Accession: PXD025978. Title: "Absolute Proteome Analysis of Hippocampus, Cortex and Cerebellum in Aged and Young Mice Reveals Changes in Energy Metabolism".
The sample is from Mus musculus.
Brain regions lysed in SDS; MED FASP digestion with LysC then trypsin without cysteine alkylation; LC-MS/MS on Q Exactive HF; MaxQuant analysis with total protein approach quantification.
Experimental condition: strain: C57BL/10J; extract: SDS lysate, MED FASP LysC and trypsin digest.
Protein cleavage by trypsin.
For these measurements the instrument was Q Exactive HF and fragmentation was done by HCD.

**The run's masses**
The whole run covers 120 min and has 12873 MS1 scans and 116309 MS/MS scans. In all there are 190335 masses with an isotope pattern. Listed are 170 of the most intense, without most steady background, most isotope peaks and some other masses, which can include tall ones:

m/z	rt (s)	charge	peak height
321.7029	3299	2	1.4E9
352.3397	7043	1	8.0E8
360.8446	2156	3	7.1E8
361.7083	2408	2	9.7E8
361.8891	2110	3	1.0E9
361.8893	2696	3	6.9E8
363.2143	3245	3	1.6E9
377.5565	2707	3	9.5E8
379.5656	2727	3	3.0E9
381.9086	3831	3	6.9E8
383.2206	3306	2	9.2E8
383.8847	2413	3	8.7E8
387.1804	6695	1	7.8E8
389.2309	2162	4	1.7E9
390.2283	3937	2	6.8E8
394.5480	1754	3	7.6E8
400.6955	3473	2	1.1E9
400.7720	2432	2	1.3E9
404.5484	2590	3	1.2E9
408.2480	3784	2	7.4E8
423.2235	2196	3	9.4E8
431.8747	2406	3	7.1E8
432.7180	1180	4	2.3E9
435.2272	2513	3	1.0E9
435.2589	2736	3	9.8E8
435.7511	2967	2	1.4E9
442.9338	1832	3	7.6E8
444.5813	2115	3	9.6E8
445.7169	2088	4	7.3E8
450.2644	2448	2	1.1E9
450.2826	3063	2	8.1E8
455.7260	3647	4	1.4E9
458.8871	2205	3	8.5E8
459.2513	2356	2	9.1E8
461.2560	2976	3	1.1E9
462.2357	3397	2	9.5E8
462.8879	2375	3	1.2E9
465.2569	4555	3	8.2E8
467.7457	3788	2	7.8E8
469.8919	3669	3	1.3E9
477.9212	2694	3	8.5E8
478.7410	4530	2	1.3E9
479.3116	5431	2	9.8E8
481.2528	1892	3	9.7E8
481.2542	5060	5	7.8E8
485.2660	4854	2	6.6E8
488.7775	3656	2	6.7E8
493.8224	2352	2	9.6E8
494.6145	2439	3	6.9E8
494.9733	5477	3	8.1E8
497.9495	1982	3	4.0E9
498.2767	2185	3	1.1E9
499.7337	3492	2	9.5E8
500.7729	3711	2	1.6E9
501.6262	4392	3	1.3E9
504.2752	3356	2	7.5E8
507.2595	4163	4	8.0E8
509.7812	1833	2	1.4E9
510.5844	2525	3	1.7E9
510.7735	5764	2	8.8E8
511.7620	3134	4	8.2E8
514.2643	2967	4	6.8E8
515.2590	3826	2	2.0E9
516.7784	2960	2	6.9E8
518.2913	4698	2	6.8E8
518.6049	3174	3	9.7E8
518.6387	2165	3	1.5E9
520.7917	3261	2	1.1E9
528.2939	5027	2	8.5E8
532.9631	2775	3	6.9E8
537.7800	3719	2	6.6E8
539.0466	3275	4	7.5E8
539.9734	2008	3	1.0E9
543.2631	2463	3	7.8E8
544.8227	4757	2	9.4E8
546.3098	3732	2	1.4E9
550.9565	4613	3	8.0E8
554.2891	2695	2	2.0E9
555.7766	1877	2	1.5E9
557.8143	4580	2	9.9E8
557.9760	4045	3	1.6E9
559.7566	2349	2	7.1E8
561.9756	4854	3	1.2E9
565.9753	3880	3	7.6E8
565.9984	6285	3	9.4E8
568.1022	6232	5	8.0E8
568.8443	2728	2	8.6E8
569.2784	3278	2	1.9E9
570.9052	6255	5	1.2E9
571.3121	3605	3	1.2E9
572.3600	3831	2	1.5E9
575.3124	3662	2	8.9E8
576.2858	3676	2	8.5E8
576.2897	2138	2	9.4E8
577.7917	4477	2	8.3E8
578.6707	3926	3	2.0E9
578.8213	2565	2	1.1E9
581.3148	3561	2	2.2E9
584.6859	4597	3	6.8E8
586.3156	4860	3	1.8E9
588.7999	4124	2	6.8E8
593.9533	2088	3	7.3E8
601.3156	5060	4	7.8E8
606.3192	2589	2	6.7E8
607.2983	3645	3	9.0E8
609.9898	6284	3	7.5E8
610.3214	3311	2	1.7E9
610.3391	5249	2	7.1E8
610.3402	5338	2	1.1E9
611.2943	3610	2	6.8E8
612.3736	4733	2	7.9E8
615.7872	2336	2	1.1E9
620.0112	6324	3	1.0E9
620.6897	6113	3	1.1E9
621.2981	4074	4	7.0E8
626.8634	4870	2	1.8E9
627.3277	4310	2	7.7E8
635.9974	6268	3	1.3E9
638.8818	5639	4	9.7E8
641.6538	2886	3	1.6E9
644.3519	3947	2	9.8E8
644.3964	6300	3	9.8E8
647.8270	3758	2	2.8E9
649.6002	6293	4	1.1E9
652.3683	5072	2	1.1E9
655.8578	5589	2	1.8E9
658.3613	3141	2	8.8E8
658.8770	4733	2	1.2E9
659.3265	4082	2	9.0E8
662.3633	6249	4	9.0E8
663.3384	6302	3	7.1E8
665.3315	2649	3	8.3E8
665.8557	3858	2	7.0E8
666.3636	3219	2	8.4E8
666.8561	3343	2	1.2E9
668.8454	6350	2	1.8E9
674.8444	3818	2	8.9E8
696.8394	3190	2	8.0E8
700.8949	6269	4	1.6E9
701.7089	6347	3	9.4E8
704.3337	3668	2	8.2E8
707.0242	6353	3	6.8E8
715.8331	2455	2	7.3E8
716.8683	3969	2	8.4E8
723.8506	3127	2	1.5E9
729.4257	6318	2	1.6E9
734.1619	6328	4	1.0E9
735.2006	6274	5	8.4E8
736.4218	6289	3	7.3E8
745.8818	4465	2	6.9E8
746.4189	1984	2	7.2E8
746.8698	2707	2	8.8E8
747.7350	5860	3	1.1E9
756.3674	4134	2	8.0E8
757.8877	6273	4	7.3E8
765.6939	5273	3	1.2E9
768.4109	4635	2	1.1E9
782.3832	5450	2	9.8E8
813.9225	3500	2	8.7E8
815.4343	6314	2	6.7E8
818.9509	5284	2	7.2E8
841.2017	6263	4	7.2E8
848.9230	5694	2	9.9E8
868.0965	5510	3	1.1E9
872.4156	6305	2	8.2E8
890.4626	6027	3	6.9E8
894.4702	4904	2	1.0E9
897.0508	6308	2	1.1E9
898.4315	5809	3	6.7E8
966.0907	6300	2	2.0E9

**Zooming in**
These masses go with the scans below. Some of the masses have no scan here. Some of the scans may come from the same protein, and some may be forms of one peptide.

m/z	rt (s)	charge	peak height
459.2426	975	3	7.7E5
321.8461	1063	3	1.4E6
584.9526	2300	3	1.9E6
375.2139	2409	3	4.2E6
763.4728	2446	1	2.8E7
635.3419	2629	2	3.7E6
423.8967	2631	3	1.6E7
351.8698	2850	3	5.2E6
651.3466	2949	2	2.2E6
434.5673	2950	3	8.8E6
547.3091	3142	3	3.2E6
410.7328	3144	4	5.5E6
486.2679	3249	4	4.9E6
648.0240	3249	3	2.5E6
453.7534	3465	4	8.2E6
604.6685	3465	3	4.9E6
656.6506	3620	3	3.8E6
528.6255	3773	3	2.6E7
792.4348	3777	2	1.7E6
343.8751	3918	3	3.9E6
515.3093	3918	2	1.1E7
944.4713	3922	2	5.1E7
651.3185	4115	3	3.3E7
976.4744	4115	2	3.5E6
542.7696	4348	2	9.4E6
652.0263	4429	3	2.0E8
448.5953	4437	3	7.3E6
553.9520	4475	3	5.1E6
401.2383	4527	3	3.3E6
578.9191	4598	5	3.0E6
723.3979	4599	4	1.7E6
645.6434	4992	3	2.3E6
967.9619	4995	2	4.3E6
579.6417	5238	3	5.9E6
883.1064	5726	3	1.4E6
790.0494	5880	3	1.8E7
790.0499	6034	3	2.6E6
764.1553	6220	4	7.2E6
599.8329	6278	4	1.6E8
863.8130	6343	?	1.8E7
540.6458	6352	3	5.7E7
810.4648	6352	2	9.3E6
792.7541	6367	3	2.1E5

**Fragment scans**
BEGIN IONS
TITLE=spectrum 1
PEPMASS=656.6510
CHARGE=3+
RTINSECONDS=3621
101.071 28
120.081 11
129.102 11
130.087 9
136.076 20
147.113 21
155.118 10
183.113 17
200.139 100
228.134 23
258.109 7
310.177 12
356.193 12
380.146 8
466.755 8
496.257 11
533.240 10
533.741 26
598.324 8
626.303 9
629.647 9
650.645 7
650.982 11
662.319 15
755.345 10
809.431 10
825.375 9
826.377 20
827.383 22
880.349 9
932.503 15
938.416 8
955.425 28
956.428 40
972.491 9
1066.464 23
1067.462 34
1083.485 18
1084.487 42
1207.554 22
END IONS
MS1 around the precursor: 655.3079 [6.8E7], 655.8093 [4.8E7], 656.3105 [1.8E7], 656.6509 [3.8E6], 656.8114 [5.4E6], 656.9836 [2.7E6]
Putative IDs: {"QQNSRLVYVCDPVM(ox)GDK": "uncertain"}
Source protein: Pyridoxal kinase (Pdxk, Q8K183), if the peptide is right
Ion assignments: 147.11 y1, 662.32 y6, 880.35 y8, 129.10 y1-H2O, 130.09 y1-NH3, 598.32 y6-CH4SO, 809.43 b7-NH3, 972.49 b8-NH3, 101.07 a1, 650.65 prec-H2O+++, 650.98 prec-NH3+++, 136.08 Y immonium

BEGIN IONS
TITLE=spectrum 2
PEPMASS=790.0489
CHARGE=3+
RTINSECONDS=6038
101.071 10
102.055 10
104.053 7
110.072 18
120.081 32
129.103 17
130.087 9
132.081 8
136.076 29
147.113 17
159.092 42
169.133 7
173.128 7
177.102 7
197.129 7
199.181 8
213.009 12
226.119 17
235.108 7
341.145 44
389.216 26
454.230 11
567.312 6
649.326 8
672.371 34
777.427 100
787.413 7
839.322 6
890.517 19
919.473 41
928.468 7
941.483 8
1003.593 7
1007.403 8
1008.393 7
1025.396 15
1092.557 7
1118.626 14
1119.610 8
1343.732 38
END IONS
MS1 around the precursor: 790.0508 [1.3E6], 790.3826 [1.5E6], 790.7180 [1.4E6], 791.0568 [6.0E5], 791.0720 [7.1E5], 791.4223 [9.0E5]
Putative IDs: {"WN(deam)GEGSMYVPQDLLPVYRDK": "uncertain"}
Source protein: Pyridoxal kinase (Pdxk, Q8K183), if the peptide is right
Ion assignments: 147.11 y1, 777.43 y6, 389.22 y6++, 890.52 y7, 1003.59 y8, 1118.63 y9, 1343.73 y11, 672.37 y11++, 1025.40 b9, 129.10 y1-H2O, 130.09 y1-NH3, 1007.40 b9-H2O, 169.13 internal VP-CO, 197.13 internal VP, 226.12 internal PQ, 341.15 internal PQD, 454.23 internal PQDL, 567.31 internal PQDLL, 101.07 Q immonium, 102.06 E immonium, 104.05 M immonium, 136.08 Y immonium, 159.09 W immonium

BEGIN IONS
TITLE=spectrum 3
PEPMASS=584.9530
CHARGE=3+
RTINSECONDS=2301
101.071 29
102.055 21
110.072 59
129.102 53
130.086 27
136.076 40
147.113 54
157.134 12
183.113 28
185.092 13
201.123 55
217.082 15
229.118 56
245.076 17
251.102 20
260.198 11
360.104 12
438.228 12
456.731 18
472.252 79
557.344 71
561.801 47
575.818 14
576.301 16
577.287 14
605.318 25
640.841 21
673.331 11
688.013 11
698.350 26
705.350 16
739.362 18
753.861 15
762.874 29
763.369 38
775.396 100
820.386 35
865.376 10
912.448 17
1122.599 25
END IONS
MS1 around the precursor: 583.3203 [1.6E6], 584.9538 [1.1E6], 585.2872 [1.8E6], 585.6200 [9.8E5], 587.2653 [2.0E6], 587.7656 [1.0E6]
Putative IDs: {"LDEDASPLHPTSSQQK": "secure"}
Source protein: Pleckstrin homology domain-containing family M member 2 (Plekhm2, Q80TQ5)
Ion assignments: 147.11 y1, 577.29 y5, 775.40 y7, 912.45 y8, 456.73 y8++, 1122.60 y10, 561.80 y10++, 605.32 y11++, 640.84 y12++, 698.35 y13++, 762.87 y14++, 820.39 y15++, 229.12 b2, 129.10 y1-H2O, 130.09 y1-NH3, 472.25 y4-H2O, 753.86 y14-H2O++, 201.12 a2, 185.09 internal SP, 217.08 internal DE-CO, 245.08 internal DE, 360.10 internal DED, 101.07 Q immonium, 102.06 E immonium, 110.07 H immonium, 763.37 y14++ iso1

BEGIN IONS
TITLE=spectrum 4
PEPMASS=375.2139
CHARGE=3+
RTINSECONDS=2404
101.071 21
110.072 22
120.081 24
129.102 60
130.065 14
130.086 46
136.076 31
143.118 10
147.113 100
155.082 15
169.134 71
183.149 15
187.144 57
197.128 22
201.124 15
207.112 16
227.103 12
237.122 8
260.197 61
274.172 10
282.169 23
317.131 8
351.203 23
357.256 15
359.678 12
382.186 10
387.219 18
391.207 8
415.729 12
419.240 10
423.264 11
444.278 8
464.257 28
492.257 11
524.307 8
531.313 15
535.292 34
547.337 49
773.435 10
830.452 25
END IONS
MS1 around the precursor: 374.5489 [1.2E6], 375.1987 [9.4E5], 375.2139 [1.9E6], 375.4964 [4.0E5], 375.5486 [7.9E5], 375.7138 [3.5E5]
Putative IDs: {"PVPGPEPFRK": "secure"}
Source protein: Delphilin (Grid2ip, Q0QWG9)
Ion assignments: 147.11 y1, 547.34 y4, 274.17 y4++, 773.44 y6, 387.22 y6++, 830.45 y7, 415.73 y7++, 464.26 y8++, 197.13 b2, 351.20 b4, 129.10 y1-H2O, 130.09 y1-NH3, 169.13 a2, 155.08 internal PG, 227.10 internal PE, 120.08 F immonium

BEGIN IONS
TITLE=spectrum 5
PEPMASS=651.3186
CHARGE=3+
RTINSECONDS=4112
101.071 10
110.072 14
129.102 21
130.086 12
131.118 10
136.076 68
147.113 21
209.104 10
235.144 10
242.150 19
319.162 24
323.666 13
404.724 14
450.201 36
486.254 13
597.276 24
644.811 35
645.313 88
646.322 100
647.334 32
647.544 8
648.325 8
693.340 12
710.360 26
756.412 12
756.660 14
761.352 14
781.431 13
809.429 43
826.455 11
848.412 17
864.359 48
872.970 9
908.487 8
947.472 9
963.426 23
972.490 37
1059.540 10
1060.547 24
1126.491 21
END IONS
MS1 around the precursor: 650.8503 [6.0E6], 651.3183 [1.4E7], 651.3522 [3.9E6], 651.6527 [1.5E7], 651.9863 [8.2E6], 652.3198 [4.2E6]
Putative IDs: {"QQNSRLVYVCDPVMGDK": "secure"}
Source protein: Pyridoxal kinase (Pdxk, Q8K183)
Ion assignments: 147.11 y1, 319.16 y3, 450.20 y4, 646.32 y6, 323.67 y6++, 761.35 y7, 864.36 y8, 963.43 y9, 1126.49 y10, 848.41 y15++, 826.46 b7, 129.10 y1-H2O, 130.09 y1-NH3, 597.28 b5-NH3, 710.36 b6-NH3, 809.43 b7-NH3, 404.72 b7-H2O++, 972.49 b8-NH3, 486.25 b8-H2O++, 644.81 b11-H2O++, 693.34 b12-H2O++, 101.07 a1, 645.31 prec-H2O+++, 136.08 Y immonium

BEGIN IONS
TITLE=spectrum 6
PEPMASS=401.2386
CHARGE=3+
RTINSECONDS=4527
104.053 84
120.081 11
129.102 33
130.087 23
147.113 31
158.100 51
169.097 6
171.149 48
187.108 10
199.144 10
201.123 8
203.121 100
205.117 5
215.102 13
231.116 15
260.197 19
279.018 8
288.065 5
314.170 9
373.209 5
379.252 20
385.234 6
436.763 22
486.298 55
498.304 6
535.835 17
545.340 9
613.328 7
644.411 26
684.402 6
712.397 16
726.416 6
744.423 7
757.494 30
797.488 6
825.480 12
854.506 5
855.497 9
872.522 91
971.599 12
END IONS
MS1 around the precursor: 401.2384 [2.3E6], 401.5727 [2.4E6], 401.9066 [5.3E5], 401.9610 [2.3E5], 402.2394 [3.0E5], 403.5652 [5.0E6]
Putative IDs: {"MVVDIVRELK": "secure"}
Source protein: Pyridoxal kinase (Pdxk, Q8K183)
Ion assignments: 147.11 y1, 260.20 y2, 545.34 y4, 644.41 y5, 757.49 y6, 379.25 y6++, 872.52 y7, 436.76 y7++, 971.60 y8, 486.30 y8++, 535.84 y9++, 231.12 b2, 129.10 y1-H2O, 130.09 y1-NH3, 854.51 y7-H2O, 855.50 y7-NH3, 203.12 a2, 171.15 internal VV-CO, 187.11 internal VD-CO, 199.14 internal VV, 215.10 internal VD, 314.17 internal VVD, 498.30 internal IVRE, 104.05 M immonium

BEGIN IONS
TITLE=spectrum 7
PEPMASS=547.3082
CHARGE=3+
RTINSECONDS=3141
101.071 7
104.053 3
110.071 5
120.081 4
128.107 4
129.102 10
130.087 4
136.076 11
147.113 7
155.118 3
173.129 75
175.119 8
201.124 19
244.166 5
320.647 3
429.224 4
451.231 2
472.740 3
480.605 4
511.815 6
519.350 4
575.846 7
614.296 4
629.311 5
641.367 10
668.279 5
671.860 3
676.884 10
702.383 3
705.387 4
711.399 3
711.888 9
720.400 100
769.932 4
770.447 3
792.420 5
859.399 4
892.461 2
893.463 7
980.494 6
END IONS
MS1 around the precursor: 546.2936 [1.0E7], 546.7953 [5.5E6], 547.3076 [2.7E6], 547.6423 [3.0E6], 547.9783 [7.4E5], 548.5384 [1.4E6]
Putative IDs: {"TVSAMQHVLQRTIR": "secure"}
Source protein: Pyridoxal kinase (Pdxk, Q8K183)
Ion assignments: 175.12 y1, 511.82 y8++, 575.85 y9++, 641.37 y10++, 676.88 y11++, 720.40 y12++, 480.61 y12+++, 769.93 y13++, 201.12 b2, 711.40 y12-H2O++, 711.89 y12-NH3++, 173.13 a2, 101.07 Q immonium, 104.05 M immonium, 110.07 H immonium

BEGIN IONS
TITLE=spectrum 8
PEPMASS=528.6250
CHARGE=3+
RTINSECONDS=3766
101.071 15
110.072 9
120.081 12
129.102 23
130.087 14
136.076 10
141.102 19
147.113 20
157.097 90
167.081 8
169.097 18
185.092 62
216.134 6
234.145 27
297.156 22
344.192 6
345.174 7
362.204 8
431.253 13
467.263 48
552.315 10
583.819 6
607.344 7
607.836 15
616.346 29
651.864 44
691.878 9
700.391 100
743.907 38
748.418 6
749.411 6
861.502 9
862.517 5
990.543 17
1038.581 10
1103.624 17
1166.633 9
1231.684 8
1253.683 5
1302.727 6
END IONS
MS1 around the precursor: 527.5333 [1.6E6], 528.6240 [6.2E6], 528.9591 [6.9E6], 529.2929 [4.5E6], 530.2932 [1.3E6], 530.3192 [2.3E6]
Putative IDs: {"PSPAQLELRMVQSK": "secure"}
Source protein: Pyridoxal kinase (Pdxk, Q8K183)
Ion assignments: 147.11 y1, 234.15 y2, 362.20 y3, 748.42 y6, 861.50 y7, 431.25 y7++, 990.54 y8, 1103.62 y9, 552.32 y9++, 1231.68 y10, 616.35 y10++, 1302.73 y11, 651.86 y11++, 700.39 y12++, 467.26 y12+++, 743.91 y13++, 185.09 b2, 129.10 y1-H2O, 130.09 y1-NH3, 216.13 y2-H2O, 344.19 y3-H2O, 345.17 y3-NH3, 607.34 y10-H2O++, 607.84 y10-NH3++, 691.88 y12-NH3++, 167.08 b2-H2O, 157.10 a2, 141.10 internal PA-CO, 169.10 internal PA, 297.16 internal PAQ, 101.07 Q immonium

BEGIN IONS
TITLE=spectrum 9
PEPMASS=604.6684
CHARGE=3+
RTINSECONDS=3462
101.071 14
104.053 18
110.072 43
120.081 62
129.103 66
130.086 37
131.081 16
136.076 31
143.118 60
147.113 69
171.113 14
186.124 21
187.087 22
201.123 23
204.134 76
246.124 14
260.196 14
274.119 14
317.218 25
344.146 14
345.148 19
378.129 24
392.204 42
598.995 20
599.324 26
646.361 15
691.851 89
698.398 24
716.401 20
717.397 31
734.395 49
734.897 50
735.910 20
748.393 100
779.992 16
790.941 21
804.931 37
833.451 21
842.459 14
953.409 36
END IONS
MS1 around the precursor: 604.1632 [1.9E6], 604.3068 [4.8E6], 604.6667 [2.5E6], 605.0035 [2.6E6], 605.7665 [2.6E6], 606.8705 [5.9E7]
Putative IDs: {"HRARFDEVVSQGLLGK": "probable"}
Source protein: Delphilin (Grid2ip, Q0QWG9)
Ion assignments: 147.11 y1, 204.13 y2, 317.22 y3, 392.20 b6++, 691.85 b12++, 748.39 b13++, 804.93 b14++, 833.45 b15++, 129.10 y1-H2O, 130.09 y1-NH3, 186.12 y2-H2O, 599.00 prec-NH3+++, 143.12 internal GL-CO, 171.11 internal GL, 344.15 internal DEV, 101.07 Q immonium, 110.07 H immonium, 120.08 F immonium, 599.32 prec-NH3+++ iso1

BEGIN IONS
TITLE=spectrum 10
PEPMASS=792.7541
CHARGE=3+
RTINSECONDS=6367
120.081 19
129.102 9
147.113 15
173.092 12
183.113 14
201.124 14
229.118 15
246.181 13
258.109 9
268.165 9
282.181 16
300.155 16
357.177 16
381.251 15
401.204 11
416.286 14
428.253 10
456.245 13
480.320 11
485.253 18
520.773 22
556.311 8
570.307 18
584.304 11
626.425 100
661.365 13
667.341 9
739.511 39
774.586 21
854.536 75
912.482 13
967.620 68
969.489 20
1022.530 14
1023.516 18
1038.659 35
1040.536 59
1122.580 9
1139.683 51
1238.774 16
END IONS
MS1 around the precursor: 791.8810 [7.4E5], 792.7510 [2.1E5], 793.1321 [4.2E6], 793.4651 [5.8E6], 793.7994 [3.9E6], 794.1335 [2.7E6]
Putative IDs: {"VEAVFVGTGDLFAAMLLAWTHK": "uncertain", "NYEKALAGVTFAAKGYFDALVK": "outside chance"}
More than one peptide fits the precursor and some of the fragments.
Source protein: Pyridoxal kinase (Pdxk, Q8K183), if the peptide is right
Ion assignments (best match): 147.11 y1, 229.12 b2, 300.16 b3, 129.10 y1-H2O, 201.12 a2, 120.08 F immonium
Likely co-fragmented peptide: VGEAVQNTLGAVVTAIDIPLGLVK, 3+, precursor 793.13. Ions: 246.18 y2, 357.18 b4, 416.29 y4, 456.25 b5, 584.30 b6, 626.43 y6, 739.51 y7, 854.54 y8, 912.48 b9, 967.62 y9, 1038.66 y10, 1040.54 b11, 1238.77 y12

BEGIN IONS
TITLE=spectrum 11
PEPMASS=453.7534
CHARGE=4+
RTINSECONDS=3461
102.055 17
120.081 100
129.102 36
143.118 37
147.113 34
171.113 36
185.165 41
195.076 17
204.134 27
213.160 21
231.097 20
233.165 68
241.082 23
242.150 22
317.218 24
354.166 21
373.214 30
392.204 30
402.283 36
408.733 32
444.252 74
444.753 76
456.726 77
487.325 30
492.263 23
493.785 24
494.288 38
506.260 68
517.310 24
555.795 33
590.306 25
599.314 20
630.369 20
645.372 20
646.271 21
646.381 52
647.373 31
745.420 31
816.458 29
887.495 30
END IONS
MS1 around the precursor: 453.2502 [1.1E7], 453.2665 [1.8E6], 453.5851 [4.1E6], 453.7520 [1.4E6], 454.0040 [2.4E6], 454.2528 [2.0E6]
Same neutral mass as scan 9, at another charge and at about the same time. The peaks in common include scan 9's b6++, y1, y2 and y3.
Putative IDs: {"HRARFDEVVSQGLLGK": "secure"}
Source protein: Delphilin (Grid2ip, Q0QWG9)
Ion assignments: 147.11 y1, 204.13 y2, 317.22 y3, 487.33 y5, 392.20 b6++, 456.73 b7++, 506.26 b8++, 555.80 b9++, 599.31 b10++, 129.10 y1-H2O, 590.31 b10-H2O++, 102.06 E immonium, 120.08 F immonium
Likely co-fragmented peptide: EELVAAVEDVRK, 3+, precursor 453.25. Ions: 402.28 y3, 517.31 y4, 745.42 y6, 816.46 y7, 887.50 y8

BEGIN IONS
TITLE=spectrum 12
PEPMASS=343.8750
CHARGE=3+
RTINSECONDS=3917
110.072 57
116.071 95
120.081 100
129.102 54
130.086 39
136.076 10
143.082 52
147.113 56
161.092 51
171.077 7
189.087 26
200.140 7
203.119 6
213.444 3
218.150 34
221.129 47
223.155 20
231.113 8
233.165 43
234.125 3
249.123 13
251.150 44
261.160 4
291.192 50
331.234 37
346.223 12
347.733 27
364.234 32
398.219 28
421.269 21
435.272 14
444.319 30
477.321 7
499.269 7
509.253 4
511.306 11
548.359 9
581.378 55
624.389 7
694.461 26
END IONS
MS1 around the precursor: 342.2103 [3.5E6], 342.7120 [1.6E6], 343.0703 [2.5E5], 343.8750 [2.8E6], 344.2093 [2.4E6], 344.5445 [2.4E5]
Putative IDs: {"STFLHILAK": "secure"}
Source protein: Delphilin (Grid2ip, Q0QWG9)
Ion assignments: 147.11 y1, 218.15 y2, 331.23 y3, 444.32 y4, 581.38 y5, 291.19 y5++, 694.46 y6, 347.73 y6++, 421.27 y7++, 189.09 b2, 129.10 y1-H2O, 130.09 y1-NH3, 200.14 y2-H2O, 171.08 b2-H2O, 161.09 a2, 221.13 internal TF-CO, 223.16 internal LH-CO, 231.11 internal TF-H2O, 233.17 internal FL-CO, 249.12 internal TF, 251.15 internal LH, 261.16 internal FL, 364.23 internal LHI, 398.22 internal FLH, 435.27 internal HILA, 477.32 internal LHIL, 499.27 internal TFLH, 511.31 internal FLHI, 110.07 H immonium, 120.08 F immonium

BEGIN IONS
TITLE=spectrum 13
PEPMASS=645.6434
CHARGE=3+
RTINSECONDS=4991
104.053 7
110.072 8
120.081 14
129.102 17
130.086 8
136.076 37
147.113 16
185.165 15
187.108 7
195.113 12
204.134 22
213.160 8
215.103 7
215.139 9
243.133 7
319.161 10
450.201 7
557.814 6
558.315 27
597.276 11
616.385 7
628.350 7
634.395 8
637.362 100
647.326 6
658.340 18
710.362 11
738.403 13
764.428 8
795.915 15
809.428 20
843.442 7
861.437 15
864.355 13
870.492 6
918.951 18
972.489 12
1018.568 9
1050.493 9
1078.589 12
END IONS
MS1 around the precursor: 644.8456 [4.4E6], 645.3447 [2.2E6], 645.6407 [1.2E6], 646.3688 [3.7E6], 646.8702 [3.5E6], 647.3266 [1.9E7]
Against scan 5, the neutral mass is about 17.03 Da lighter. Recurring here: that scan's y1, y3, y4 and y8. Moved by the same mass: that scan's b7 to 809.43.
Putative IDs: {"(pyro)-QQNSRLVYVCDPVMGDK": "secure"}
Source protein: Pyridoxal kinase (Pdxk, Q8K183)
Ion assignments: 147.11 y1, 319.16 y3, 450.20 y4, 864.36 y8, 597.28 b5, 710.36 b6, 809.43 b7, 972.49 b8, 129.10 y1-H2O, 130.09 y1-NH3, 104.05 M immonium, 136.08 Y immonium

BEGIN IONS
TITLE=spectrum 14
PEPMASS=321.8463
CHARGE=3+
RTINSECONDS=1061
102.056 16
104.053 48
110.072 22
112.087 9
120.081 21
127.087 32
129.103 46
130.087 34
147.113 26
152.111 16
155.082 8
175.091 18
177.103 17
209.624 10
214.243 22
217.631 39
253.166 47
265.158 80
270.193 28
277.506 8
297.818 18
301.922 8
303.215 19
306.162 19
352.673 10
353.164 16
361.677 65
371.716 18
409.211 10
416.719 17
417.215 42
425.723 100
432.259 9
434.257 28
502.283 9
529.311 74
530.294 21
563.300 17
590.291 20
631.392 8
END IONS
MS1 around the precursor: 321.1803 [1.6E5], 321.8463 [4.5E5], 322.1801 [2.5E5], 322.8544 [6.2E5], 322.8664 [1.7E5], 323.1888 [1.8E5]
Putative IDs: {"IRMEMRK": "secure"}
Source protein: Pyridoxal kinase (Pdxk, Q8K183)
Ion assignments: 147.11 y1, 303.22 y2, 152.11 y2++, 434.26 y3, 217.63 y3++, 563.30 y4, 425.72 y6++, 270.19 b2, 409.21 b6++, 129.10 y1-H2O, 130.09 y1-NH3, 416.72 y6-H2O++, 417.22 y6-NH3++, 253.17 b2-NH3, 127.09 b2-NH3++, 102.06 E immonium, 104.05 M immonium, 112.09 R-NH3 immonium

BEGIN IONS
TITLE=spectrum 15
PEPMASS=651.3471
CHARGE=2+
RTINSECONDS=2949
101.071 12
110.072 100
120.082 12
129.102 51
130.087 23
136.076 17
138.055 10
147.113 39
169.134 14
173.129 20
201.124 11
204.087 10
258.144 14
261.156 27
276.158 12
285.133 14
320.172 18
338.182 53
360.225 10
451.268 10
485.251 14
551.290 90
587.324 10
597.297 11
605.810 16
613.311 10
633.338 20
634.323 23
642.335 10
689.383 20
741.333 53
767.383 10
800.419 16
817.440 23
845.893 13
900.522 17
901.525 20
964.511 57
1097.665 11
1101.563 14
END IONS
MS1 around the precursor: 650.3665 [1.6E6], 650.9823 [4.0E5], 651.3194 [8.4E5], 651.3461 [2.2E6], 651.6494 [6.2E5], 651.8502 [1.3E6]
Putative IDs: {"SLHFQATLQEK": "secure"}
Source protein: Delphilin (Grid2ip, Q0QWG9)
Ion assignments: 147.11 y1, 276.16 y2, 689.38 y6, 817.44 y7, 964.51 y8, 1101.56 y9, 551.29 y9++, 201.12 b2, 338.18 b3, 485.25 b4, 613.31 b5, 129.10 y1-H2O, 130.09 y1-NH3, 258.14 y2-H2O, 800.42 y7-NH3, 320.17 b3-H2O, 767.38 b7-H2O, 173.13 a2, 642.34 prec-H2O++, 285.13 internal HF, 101.07 Q immonium, 110.07 H immonium, 120.08 F immonium

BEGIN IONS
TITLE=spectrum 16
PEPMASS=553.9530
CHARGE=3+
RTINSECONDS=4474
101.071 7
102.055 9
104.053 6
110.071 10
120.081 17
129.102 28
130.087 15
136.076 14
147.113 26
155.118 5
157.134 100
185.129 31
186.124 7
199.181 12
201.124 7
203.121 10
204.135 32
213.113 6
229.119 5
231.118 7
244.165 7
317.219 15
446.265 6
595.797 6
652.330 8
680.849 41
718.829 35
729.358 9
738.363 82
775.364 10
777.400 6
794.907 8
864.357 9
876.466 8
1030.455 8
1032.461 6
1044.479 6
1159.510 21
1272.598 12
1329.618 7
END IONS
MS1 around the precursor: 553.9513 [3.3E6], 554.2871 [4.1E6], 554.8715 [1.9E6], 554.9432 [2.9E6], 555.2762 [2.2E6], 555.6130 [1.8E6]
Putative IDs: {"ALDGLQREAMEELGK": "secure"}
Source protein: Delphilin (Grid2ip, Q0QWG9)
Ion assignments: 147.11 y1, 204.14 y2, 317.22 y3, 446.27 y4, 595.80 y10++, 680.85 y12++, 738.36 y13++, 794.91 y14++, 185.13 b2, 129.10 y1-H2O, 130.09 y1-NH3, 186.12 y2-H2O, 729.36 y13-H2O++, 157.13 a2, 201.12 internal LD-CO, 229.12 internal LD, 101.07 Q immonium, 102.06 E immonium, 104.05 M immonium

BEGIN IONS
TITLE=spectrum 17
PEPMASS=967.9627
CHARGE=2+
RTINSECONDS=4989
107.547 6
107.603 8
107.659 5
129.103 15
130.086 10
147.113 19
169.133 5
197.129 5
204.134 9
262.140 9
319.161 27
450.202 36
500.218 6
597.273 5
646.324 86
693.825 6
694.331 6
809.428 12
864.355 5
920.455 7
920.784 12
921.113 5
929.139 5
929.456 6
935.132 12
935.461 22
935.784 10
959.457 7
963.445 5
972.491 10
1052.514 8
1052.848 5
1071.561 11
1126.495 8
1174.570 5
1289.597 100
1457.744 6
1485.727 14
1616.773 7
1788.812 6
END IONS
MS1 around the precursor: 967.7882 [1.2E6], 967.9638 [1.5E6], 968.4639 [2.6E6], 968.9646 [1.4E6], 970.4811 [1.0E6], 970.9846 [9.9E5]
The same neutral mass as scan 13, in a different charge state and at about the same time. Shared peaks include that scan's b5, b7, b8, y1, y3, y4 and y8.
Putative IDs: {"(pyro)-QQNSRLVYVCDPVMGDK": "secure"}
Source protein: Pyridoxal kinase (Pdxk, Q8K183)
Ion assignments: 147.11 y1, 262.14 y2, 319.16 y3, 450.20 y4, 646.32 y6, 864.36 y8, 1126.50 y10, 597.27 b5, 809.43 b7, 972.49 b8, 1071.56 b9, 1174.57 b10, 1289.60 b11, 693.83 b12++, 1485.73 b13, 1616.77 b14, 1788.81 b16, 129.10 y1-H2O, 130.09 y1-NH3, 959.46 prec-NH3++, 169.13 internal PV-CO, 197.13 internal PV, 500.22 internal PVMGD, 694.33 b12++ iso1

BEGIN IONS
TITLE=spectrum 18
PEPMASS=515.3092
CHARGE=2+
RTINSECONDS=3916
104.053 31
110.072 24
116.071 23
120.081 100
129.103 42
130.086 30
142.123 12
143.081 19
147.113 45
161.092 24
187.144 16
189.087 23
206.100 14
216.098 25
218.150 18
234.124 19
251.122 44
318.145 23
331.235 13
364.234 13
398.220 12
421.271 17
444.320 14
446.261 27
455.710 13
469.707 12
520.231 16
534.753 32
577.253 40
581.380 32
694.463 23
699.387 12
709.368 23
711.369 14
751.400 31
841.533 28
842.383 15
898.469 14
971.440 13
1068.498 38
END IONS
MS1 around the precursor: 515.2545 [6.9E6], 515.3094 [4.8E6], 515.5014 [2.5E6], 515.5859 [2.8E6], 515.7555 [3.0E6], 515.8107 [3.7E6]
The same neutral mass as scan 12, at another charge and at about the same time. Shared peaks include scan 12's b2, y1, y2, y3, y4, y5, y6 and y7++.
Putative IDs: {"STFLHILAK": "secure"}
Source protein: Delphilin (Grid2ip, Q0QWG9)
Ion assignments: 147.11 y1, 218.15 y2, 331.24 y3, 444.32 y4, 581.38 y5, 694.46 y6, 841.53 y7, 421.27 y7++, 189.09 b2, 699.39 b6, 129.10 y1-H2O, 130.09 y1-NH3, 318.15 b3-H2O, 161.09 a2, 364.23 internal LHI, 398.22 internal FLH, 110.07 H immonium, 120.08 F immonium

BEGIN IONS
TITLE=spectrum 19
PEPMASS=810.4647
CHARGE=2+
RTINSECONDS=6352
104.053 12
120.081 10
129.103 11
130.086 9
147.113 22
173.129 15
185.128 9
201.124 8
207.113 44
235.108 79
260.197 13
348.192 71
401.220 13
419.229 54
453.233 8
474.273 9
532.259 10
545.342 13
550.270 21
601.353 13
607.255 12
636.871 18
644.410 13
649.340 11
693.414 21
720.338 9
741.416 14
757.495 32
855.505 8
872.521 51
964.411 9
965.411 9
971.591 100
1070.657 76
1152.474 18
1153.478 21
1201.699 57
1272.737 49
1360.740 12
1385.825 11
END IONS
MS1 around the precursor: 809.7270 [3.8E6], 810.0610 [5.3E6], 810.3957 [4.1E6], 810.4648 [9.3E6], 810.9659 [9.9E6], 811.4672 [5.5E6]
Compared with scan 6, the neutral mass is about 418.22 Da heavier. Shared peaks include scan 6's y1, y2, y4, y5, y6, y7 and y8. Shifted by that mass: scan 6's b2 to 649.34 (b6 here).
Putative IDs: {"SFLAMVVDIVRELK": "secure"}
Source protein: Pyridoxal kinase (Pdxk, Q8K183)
Ion assignments: 147.11 y1, 260.20 y2, 545.34 y4, 644.41 y5, 757.50 y6, 872.52 y7, 971.59 y8, 1070.66 y9, 1201.70 y10, 601.35 y10++, 1272.74 y11, 636.87 y11++, 1385.83 y12, 693.41 y12++, 235.11 b2, 348.19 b3, 419.23 b4, 550.27 b5, 649.34 b6, 1360.74 b12, 129.10 y1-H2O, 130.09 y1-NH3, 401.22 b4-H2O, 532.26 b5-H2O, 207.11 a2, 185.13 internal LA, 104.05 M immonium, 120.08 F immonium

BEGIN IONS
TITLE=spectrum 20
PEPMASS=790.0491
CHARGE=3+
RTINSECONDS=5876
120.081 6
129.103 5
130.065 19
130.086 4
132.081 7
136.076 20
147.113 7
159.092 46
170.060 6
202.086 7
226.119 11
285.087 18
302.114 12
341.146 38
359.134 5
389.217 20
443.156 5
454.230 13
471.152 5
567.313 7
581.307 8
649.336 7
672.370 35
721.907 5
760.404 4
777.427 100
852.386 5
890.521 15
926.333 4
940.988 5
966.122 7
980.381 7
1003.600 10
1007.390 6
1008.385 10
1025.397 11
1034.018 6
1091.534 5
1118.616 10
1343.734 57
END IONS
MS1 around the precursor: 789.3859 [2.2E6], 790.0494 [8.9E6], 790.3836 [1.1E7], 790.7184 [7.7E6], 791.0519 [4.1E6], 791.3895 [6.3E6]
Putative IDs: {"WN(deam)GEGSMYVPQDLLPVYRDK": "secure"}
Source protein: Pyridoxal kinase (Pdxk, Q8K183)
Ion assignments: 147.11 y1, 581.31 y4, 777.43 y6, 389.22 y6++, 890.52 y7, 1003.60 y8, 1118.62 y9, 1343.73 y11, 672.37 y11++, 721.91 y12++, 940.99 y16++, 1034.02 y18++, 1091.53 y19++, 302.11 b2, 359.13 b3, 926.33 b8, 1025.40 b9, 129.10 y1-H2O, 130.09 y1-NH3, 760.40 y6-NH3, 285.09 b2-NH3, 471.15 b4-NH3, 1007.39 b9-H2O, 1008.39 b9-NH3, 226.12 internal PQ, 341.15 internal PQD, 454.23 internal PQDL, 567.31 internal PQDLL, 136.08 Y immonium, 159.09 W immonium

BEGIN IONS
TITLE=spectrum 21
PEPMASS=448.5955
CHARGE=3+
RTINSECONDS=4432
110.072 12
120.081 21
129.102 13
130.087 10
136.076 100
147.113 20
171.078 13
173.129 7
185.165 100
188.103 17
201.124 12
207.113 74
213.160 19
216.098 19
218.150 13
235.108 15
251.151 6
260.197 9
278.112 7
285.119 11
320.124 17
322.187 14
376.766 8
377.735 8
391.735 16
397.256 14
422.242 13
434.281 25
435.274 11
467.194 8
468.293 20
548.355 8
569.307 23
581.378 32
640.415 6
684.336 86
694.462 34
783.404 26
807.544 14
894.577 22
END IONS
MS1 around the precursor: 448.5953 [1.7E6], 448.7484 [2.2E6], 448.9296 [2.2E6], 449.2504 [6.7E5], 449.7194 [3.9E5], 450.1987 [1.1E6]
Putative IDs: {"AYNTSILLAHLK": "secure"}
Source protein: Delphilin (Grid2ip, Q0QWG9)
Ion assignments: 147.11 y1, 260.20 y2, 397.26 y3, 468.29 y4, 581.38 y5, 694.46 y6, 807.54 y7, 894.58 y8, 235.11 b2, 129.10 y1-H2O, 130.09 y1-NH3, 207.11 a2, 173.13 internal SI-CO, 188.10 internal NT-CO, 201.12 internal SI, 216.10 internal NT, 251.15 internal HL, 278.11 internal YN, 322.19 internal LAH, 435.27 internal LLAH, 110.07 H immonium, 136.08 Y immonium
Likely co-fragmented peptide: LVDFGFAK, 2+, precursor 448.75. Ions: 213.16 b2, 218.15 y2, 422.24 y4, 569.31 y5, 684.34 y6, 783.40 y7

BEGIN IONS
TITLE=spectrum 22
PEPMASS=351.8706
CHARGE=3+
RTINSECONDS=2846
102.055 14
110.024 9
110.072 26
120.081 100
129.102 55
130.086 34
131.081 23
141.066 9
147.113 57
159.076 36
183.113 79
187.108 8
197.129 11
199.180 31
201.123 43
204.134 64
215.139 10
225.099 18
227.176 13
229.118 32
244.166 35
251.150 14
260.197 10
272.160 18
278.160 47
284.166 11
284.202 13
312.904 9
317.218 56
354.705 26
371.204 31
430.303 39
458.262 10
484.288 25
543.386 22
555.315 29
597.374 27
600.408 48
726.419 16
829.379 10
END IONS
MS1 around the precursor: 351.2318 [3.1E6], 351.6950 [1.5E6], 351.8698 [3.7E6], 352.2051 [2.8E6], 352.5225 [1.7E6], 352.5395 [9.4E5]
Putative IDs: {"EVVEILSHK": "secure"}
Source protein: Delphilin (Grid2ip, Q0QWG9)
Ion assignments: 147.11 y1, 371.20 y3, 484.29 y4, 597.37 y5, 726.42 y6, 229.12 b2, 129.10 y1-H2O, 130.09 y1-NH3, 354.71 y6-H2O++, 102.06 a1, 201.12 a2, 110.07 H immonium

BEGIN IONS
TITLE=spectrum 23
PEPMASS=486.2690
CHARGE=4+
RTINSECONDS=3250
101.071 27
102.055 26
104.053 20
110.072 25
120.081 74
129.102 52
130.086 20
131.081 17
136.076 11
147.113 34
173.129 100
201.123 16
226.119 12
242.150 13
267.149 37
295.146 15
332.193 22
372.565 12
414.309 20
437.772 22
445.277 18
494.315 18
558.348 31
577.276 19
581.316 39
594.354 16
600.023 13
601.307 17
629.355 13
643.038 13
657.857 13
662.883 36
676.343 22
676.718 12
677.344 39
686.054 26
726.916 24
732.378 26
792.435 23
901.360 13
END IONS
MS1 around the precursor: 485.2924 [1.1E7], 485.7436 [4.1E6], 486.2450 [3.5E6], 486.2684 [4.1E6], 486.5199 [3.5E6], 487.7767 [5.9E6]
Relative to scan 7, this peptide measures about 302.14 Da heavier. Shared peaks include scan 7's b2. Shifted by that mass, divided by the ion's charge: scan 7's y8++ to 662.88 (y11++ here), y9++ to 726.92 (y12++ here), y10++ to 792.44 (y13++ here), y12+++ to 581.32 (y15+++ here).
Putative IDs: {"TVSAMQHVLQRTIRCAK": "probable"}
Source protein: Pyridoxal kinase (Pdxk, Q8K183)
Ion assignments: 147.11 y1, 594.35 y10++, 662.88 y11++, 726.92 y12++, 792.44 y13++, 581.32 y15+++, 201.12 b2, 129.10 y1-H2O, 130.09 y1-NH3, 173.13 a2, 101.07 Q immonium, 104.05 M immonium, 110.07 H immonium

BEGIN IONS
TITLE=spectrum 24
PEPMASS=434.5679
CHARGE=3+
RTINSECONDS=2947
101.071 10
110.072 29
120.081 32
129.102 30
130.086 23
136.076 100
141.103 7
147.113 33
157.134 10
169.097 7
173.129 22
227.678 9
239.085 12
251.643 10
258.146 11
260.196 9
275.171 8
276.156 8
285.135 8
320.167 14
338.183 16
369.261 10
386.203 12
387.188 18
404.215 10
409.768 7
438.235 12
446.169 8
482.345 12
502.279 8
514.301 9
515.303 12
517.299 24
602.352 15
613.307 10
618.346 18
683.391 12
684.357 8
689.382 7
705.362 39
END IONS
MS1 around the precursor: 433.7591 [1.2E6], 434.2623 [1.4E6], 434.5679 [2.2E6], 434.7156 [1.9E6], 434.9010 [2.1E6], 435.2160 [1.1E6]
The same neutral mass as scan 15, at another charge and at about the same time. Recurring here: that scan's b3, b5, y1, y2 and y6.
Putative IDs: {"SLHFQATLQEK": "secure"}
Source protein: Delphilin (Grid2ip, Q0QWG9)
Ion assignments: 147.11 y1, 276.16 y2, 404.22 y3, 517.30 y4, 618.35 y5, 689.38 y6, 338.18 b3, 613.31 b5, 129.10 y1-H2O, 130.09 y1-NH3, 258.15 y2-H2O, 386.20 y3-H2O, 387.19 y3-NH3, 173.13 a2, 285.14 internal HF, 101.07 Q immonium, 110.07 H immonium, 120.08 F immonium

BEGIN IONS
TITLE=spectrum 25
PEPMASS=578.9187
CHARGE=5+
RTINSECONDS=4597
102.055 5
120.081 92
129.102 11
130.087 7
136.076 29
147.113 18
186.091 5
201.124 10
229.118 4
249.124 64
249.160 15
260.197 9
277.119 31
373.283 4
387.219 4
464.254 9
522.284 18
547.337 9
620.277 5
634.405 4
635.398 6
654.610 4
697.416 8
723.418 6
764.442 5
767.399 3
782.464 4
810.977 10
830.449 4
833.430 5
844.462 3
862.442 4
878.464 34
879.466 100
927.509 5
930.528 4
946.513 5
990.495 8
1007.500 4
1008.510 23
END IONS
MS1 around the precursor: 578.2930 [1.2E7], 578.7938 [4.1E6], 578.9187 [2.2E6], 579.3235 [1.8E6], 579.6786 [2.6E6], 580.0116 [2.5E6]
Compared with scan 4, this peptide measures about 1766.94 Da heavier. Recurring here: that scan's y1, y4, y6++, y7 and y8++.
Putative IDs: {"YLDLELHFGTQKPPKPVPGPEPFRK": "probable"}
Source protein: Delphilin (Grid2ip, Q0QWG9)
Ion assignments: 147.11 y1, 547.34 y4, 387.22 y6++, 830.45 y7, 927.51 y8, 464.25 y8++, 723.42 y13++, 930.53 y17++, 129.10 y1-H2O, 130.09 y1-NH3, 249.16 a2, 102.06 E immonium, 120.08 F immonium, 136.08 Y immonium

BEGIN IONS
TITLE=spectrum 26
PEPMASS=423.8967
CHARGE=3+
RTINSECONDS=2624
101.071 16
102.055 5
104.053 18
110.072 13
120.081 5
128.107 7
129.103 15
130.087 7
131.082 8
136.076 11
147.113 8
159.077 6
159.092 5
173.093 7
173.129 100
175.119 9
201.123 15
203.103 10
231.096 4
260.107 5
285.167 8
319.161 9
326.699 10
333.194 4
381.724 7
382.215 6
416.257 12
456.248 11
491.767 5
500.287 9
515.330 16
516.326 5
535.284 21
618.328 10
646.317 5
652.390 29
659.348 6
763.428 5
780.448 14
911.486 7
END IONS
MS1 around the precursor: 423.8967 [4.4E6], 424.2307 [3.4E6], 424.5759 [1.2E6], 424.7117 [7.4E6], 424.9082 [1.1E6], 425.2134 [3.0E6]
Compared with scan 7, this peptide measures about 370.23 Da lighter. The peaks in common include scan 7's b2 and y1. Shifted by that mass, divided by the ion's charge: that scan's y8++ to 326.70 (y5++ here), y10++ to 456.25 (y7++ here), y11++ to 491.77 (y8++ here), y12++ to 535.28 (y9++ here).
Putative IDs: {"TVSAMQHVLQR": "secure"}
Source protein: Pyridoxal kinase (Pdxk, Q8K183)
Ion assignments: 175.12 y1, 416.26 y3, 515.33 y4, 652.39 y5, 326.70 y5++, 780.45 y6, 911.49 y7, 456.25 y7++, 491.77 y8++, 535.28 y9++, 201.12 b2, 285.17 y2-H2O, 763.43 y6-NH3, 382.22 y6-NH3++, 173.13 a2, 131.08 internal SA-CO, 159.08 internal SA, 260.11 internal MQ, 101.07 Q immonium, 104.05 M immonium, 110.07 H immonium

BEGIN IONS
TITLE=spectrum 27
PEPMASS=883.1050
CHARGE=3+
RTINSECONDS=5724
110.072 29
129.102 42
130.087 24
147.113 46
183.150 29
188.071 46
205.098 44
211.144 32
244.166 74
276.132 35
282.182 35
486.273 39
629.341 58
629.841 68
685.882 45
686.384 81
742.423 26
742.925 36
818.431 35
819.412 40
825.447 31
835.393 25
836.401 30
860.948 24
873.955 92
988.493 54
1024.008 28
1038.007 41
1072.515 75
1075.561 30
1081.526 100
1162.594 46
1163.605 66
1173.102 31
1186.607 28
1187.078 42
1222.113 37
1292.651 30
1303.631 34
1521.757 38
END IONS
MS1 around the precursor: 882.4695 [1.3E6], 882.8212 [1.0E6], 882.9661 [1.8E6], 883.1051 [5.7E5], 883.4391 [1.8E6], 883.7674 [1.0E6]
Putative IDs: {"FERALSDLQAGDGPRSSGMVSPLAW": "probable"}
Source protein: Delphilin (Grid2ip, Q0QWG9)
Ion assignments: 205.10 y1, 276.13 y2, 486.27 y4, 1072.52 y21++, 819.41 b7, 1303.63 b12, 1038.01 b20++, 1081.53 b21++, 1186.61 b23++, 1222.11 b24++, 282.18 internal PLA

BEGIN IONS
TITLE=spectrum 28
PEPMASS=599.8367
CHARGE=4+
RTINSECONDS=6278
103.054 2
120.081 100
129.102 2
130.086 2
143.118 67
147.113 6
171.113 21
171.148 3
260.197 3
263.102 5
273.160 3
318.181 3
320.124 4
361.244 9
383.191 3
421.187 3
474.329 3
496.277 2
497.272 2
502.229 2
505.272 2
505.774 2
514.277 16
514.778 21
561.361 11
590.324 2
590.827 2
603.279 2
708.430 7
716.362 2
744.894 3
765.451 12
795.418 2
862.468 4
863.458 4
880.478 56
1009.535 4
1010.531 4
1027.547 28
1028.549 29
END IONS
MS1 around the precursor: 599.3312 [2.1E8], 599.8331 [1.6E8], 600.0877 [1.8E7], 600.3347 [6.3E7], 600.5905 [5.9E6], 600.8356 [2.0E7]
Putative IDs: {"VVPVADIITPNQFEAELLSGRK": "uncertain"}
Source protein: Pyridoxal kinase (Pdxk, Q8K183), if the peptide is right
Ion assignments: 147.11 y1, 744.89 y13++, 795.42 y14++, 129.10 y1-H2O, 130.09 y1-NH3, 171.15 a2, 383.19 internal PVAD, 496.28 internal PVADI, 120.08 F immonium

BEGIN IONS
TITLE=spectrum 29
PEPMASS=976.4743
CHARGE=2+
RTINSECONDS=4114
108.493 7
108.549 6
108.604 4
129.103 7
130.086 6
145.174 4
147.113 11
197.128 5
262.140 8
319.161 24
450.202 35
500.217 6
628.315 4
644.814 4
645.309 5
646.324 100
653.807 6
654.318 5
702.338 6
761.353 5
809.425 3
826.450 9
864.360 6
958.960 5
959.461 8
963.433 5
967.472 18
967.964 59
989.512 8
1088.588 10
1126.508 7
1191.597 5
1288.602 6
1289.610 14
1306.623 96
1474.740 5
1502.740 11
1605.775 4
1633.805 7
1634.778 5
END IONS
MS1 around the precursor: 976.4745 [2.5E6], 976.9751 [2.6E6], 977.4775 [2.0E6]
The same neutral mass as scan 5, at another charge and at about the same time. Recurring here: scan 5's y1, y3, y4, y6, y7, y8, y9 and y10.
Putative IDs: {"QQNSRLVYVCDPVMGDK": "secure"}
Source protein: Pyridoxal kinase (Pdxk, Q8K183)
Ion assignments: 147.11 y1, 262.14 y2, 319.16 y3, 450.20 y4, 646.32 y6, 761.35 y7, 864.36 y8, 963.43 y9, 1126.51 y10, 826.45 b7, 989.51 b8, 1088.59 b9, 1191.60 b10, 1306.62 b11, 653.81 b11++, 702.34 b12++, 1502.74 b13, 1633.81 b14, 129.10 y1-H2O, 130.09 y1-NH3, 628.32 y6-H2O, 809.43 b7-NH3, 1288.60 b11-H2O, 1289.61 b11-NH3, 644.81 b11-H2O++, 645.31 b11-NH3++, 1474.74 a13, 967.47 prec-H2O++, 967.96 prec-NH3++, 197.13 internal PV, 500.22 internal PVMGD

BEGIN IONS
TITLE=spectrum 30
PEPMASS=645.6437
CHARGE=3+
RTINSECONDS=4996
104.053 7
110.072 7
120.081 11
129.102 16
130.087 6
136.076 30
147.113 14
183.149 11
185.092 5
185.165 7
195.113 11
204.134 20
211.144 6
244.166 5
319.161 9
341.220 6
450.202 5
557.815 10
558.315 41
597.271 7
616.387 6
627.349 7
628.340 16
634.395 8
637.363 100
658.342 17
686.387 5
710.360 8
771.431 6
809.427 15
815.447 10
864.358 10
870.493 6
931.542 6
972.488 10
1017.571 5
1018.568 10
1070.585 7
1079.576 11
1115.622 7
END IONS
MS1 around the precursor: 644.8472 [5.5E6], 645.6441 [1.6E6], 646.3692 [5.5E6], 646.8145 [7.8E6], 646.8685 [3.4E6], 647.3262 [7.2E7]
The same precursor as scan 13 and at about the same time. Recurring here: that scan's b5, b6, b7, b8, y1, y3, y4 and y8.
Putative IDs: {"(pyro)-QQNSRLVYVCDPVMGDK": "secure"}
Source protein: Pyridoxal kinase (Pdxk, Q8K183)
Ion assignments: 147.11 y1, 319.16 y3, 450.20 y4, 864.36 y8, 597.27 b5, 710.36 b6, 809.43 b7, 972.49 b8, 129.10 y1-H2O, 130.09 y1-NH3, 104.05 M immonium, 136.08 Y immonium

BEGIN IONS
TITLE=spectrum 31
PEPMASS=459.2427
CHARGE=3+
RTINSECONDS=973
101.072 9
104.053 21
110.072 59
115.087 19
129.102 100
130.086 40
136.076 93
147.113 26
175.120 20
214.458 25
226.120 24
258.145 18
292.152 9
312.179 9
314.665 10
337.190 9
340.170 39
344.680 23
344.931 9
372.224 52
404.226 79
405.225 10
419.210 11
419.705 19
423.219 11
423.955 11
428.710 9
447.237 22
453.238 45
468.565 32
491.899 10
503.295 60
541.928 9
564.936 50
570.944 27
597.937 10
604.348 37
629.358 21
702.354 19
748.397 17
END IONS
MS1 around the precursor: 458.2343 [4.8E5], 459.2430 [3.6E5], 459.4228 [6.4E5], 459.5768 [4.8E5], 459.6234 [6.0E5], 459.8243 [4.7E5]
Putative IDs: {"MRKPDGSTVTQR": "probable"}
Source protein: Pyridoxal kinase (Pdxk, Q8K183)
Ion assignments: 175.12 y1, 404.23 y3, 503.30 y4, 604.35 y5, 748.40 y7, 314.67 b5++, 337.19 y6-H2O++, 428.71 b8-NH3++, 453.24 prec-H2O+++, 101.07 Q immonium, 104.05 M immonium

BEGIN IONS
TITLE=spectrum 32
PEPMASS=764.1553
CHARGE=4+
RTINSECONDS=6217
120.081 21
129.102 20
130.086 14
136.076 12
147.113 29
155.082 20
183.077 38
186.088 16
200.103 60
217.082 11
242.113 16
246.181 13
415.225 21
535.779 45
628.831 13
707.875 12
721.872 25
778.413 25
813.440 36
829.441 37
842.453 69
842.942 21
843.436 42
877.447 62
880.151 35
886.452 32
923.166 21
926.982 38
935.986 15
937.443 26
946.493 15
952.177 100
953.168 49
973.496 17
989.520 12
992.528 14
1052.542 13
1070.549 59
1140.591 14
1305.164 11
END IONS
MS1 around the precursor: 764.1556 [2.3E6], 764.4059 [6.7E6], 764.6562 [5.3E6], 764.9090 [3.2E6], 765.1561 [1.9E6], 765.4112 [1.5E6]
Putative IDs: {"SFGFTLRGHGPVWIESVLPGSPAENASLK": "probable"}
Source protein: Delphilin (Grid2ip, Q0QWG9)
Ion assignments: 147.11 y1, 829.44 y8, 415.23 y8++, 973.50 y10, 1070.55 y11, 535.78 y11++, 989.52 y28+++, 628.83 b12++, 721.87 b13++, 778.41 b14++, 842.94 b15++, 886.45 b16++, 935.99 b17++, 992.53 b18++, 129.10 y1-H2O, 130.09 y1-NH3, 1052.54 y11-H2O, 877.45 b16-H2O++, 926.98 b17-H2O++, 155.08 internal GP, 186.09 internal NA, 217.08 internal ES, 242.11 internal PGS, 120.08 F immonium

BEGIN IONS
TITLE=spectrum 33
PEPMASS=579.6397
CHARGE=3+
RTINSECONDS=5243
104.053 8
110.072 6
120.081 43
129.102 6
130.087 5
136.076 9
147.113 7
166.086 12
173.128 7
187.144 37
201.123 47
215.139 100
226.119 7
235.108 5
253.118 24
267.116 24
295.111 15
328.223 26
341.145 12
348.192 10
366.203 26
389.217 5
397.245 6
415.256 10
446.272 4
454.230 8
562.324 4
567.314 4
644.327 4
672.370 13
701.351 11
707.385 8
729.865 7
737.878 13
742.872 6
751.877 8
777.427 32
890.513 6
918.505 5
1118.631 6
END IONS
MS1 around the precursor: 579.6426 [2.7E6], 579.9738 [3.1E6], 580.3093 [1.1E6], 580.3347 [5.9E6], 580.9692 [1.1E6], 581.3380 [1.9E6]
Compared with scan 20, this peptide measures about 631.23 Da lighter. Recurring here: scan 20's y1, y6, y6++, y7, y9 and y11++. Moved by the same mass: that scan's b8 to 295.11 (b2 here).
Putative IDs: {"MYVPQDLLPVYRDK": "probable"}
Source protein: Pyridoxal kinase (Pdxk, Q8K183)
Ion assignments: 147.11 y1, 777.43 y6, 389.22 y6++, 890.51 y7, 1118.63 y9, 672.37 y11++, 295.11 b2, 129.10 y1-H2O, 130.09 y1-NH3, 267.12 a2, 341.15 internal PQD, 454.23 internal PQDL, 567.31 internal PQDLL, 104.05 M immonium, 136.08 Y immonium

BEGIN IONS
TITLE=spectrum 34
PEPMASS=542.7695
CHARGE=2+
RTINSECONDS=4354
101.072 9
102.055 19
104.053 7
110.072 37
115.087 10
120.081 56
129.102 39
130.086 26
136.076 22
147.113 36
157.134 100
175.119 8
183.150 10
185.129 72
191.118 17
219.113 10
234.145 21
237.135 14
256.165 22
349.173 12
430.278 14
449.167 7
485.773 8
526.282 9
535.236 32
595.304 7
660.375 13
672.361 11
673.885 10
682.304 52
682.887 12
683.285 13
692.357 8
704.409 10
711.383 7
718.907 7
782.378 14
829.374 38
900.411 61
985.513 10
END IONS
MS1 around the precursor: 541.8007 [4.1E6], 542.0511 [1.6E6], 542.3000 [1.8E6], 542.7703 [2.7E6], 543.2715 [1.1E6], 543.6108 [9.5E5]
Putative IDs: {"ALAFFGEDSK": "secure"}
Source protein: Delphilin (Grid2ip, Q0QWG9)
Ion assignments: 147.11 y1, 234.15 y2, 349.17 y3, 535.24 y5, 682.30 y6, 829.37 y7, 900.41 y8, 185.13 b2, 256.17 b3, 129.10 y1-H2O, 130.09 y1-NH3, 157.13 a2, 191.12 internal AF-CO, 219.11 internal AF, 449.17 internal FGED, 102.06 E immonium, 120.08 F immonium

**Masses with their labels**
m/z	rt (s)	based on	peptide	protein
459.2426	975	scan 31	MRKPDGSTVTQR	Pdxk
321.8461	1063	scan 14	IRMEMRK	Pdxk
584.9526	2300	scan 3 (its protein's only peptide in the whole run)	LDEDASPLHPTSSQQK	Plekhm2 (rests on one peptide)
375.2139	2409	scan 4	PVPGPEPFRK	Grid2ip
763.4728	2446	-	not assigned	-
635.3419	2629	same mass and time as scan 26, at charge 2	TVSAMQHVLQR	Pdxk
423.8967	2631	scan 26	TVSAMQHVLQR	Pdxk
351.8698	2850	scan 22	EVVEILSHK	Grid2ip
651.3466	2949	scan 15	SLHFQATLQEK	Grid2ip
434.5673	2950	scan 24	SLHFQATLQEK	Grid2ip
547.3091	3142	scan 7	TVSAMQHVLQRTIR	Pdxk
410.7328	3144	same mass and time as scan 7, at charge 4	TVSAMQHVLQRTIR	Pdxk
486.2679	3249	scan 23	TVSAMQHVLQRTIRCAK	Pdxk
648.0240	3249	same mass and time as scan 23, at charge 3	TVSAMQHVLQRTIRCAK	Pdxk
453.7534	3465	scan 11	HRARFDEVVSQGLLGK	Grid2ip
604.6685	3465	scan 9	HRARFDEVVSQGLLGK	Grid2ip
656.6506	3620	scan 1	QQNSRLVYVCDPVM(ox)GDK (uncertain)	Pdxk, if the peptide is right
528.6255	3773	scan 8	PSPAQLELRMVQSK	Pdxk
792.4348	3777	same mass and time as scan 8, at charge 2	PSPAQLELRMVQSK	Pdxk
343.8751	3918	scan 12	STFLHILAK	Grid2ip
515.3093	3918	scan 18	STFLHILAK	Grid2ip
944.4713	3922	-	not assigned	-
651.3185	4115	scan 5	QQNSRLVYVCDPVMGDK	Pdxk
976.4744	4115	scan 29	QQNSRLVYVCDPVMGDK	Pdxk
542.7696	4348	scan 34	ALAFFGEDSK	Grid2ip
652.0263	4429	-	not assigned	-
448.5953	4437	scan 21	AYNTSILLAHLK	Grid2ip
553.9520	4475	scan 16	ALDGLQREAMEELGK	Grid2ip
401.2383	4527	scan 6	MVVDIVRELK	Pdxk
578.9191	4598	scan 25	YLDLELHFGTQKPPKPVPGPEPFRK	Grid2ip
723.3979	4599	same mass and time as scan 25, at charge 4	YLDLELHFGTQKPPKPVPGPEPFRK	Grid2ip
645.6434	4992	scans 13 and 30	(pyro)-QQNSRLVYVCDPVMGDK	Pdxk
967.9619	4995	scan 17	(pyro)-QQNSRLVYVCDPVMGDK	Pdxk
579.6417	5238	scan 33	MYVPQDLLPVYRDK	Pdxk
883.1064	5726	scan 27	FERALSDLQAGDGPRSSGMVSPLAW	Grid2ip
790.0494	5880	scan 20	WN(deam)GEGSMYVPQDLLPVYRDK	Pdxk
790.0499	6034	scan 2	WN(deam)GEGSMYVPQDLLPVYRDK (uncertain)	Pdxk, if the peptide is right
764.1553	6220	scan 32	SFGFTLRGHGPVWIESVLPGSPAENASLK	Grid2ip
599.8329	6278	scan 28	VVPVADIITPNQFEAELLSGRK (uncertain)	Pdxk, if the peptide is right
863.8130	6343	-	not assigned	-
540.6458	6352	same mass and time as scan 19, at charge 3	SFLAMVVDIVRELK	Pdxk
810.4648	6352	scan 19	SFLAMVVDIVRELK	Pdxk
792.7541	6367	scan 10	VEAVFVGTGDLFAAMLLAWTHK (only a guess)	Pdxk, if the peptide is right

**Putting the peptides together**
- Scans 4, 9, 11, 12, 15, 16, 18, 21, 22, 24, 25, 27, 32 and 34: 11 peptides of Delphilin (Grid2ip, Q0QWG9). These scans cover residues 191-206, 277-305, 856-880, 882-890, 892-903, 974-984, 1053-1061, 1137-1161 and 1179-1203 of its 1203 residues.
- Scans 5, 6, 7, 8, 13, 14, 17, 19, 20, 23, 26, 29, 30, 31 and 33: 11 peptides of Pyridoxal kinase (Pdxk, Q8K183). These scans cover residues 89-139, 207-225, 259-275 and 284-297 of its 312 residues. Scans 1, 2, 10 and 28 may belong here too.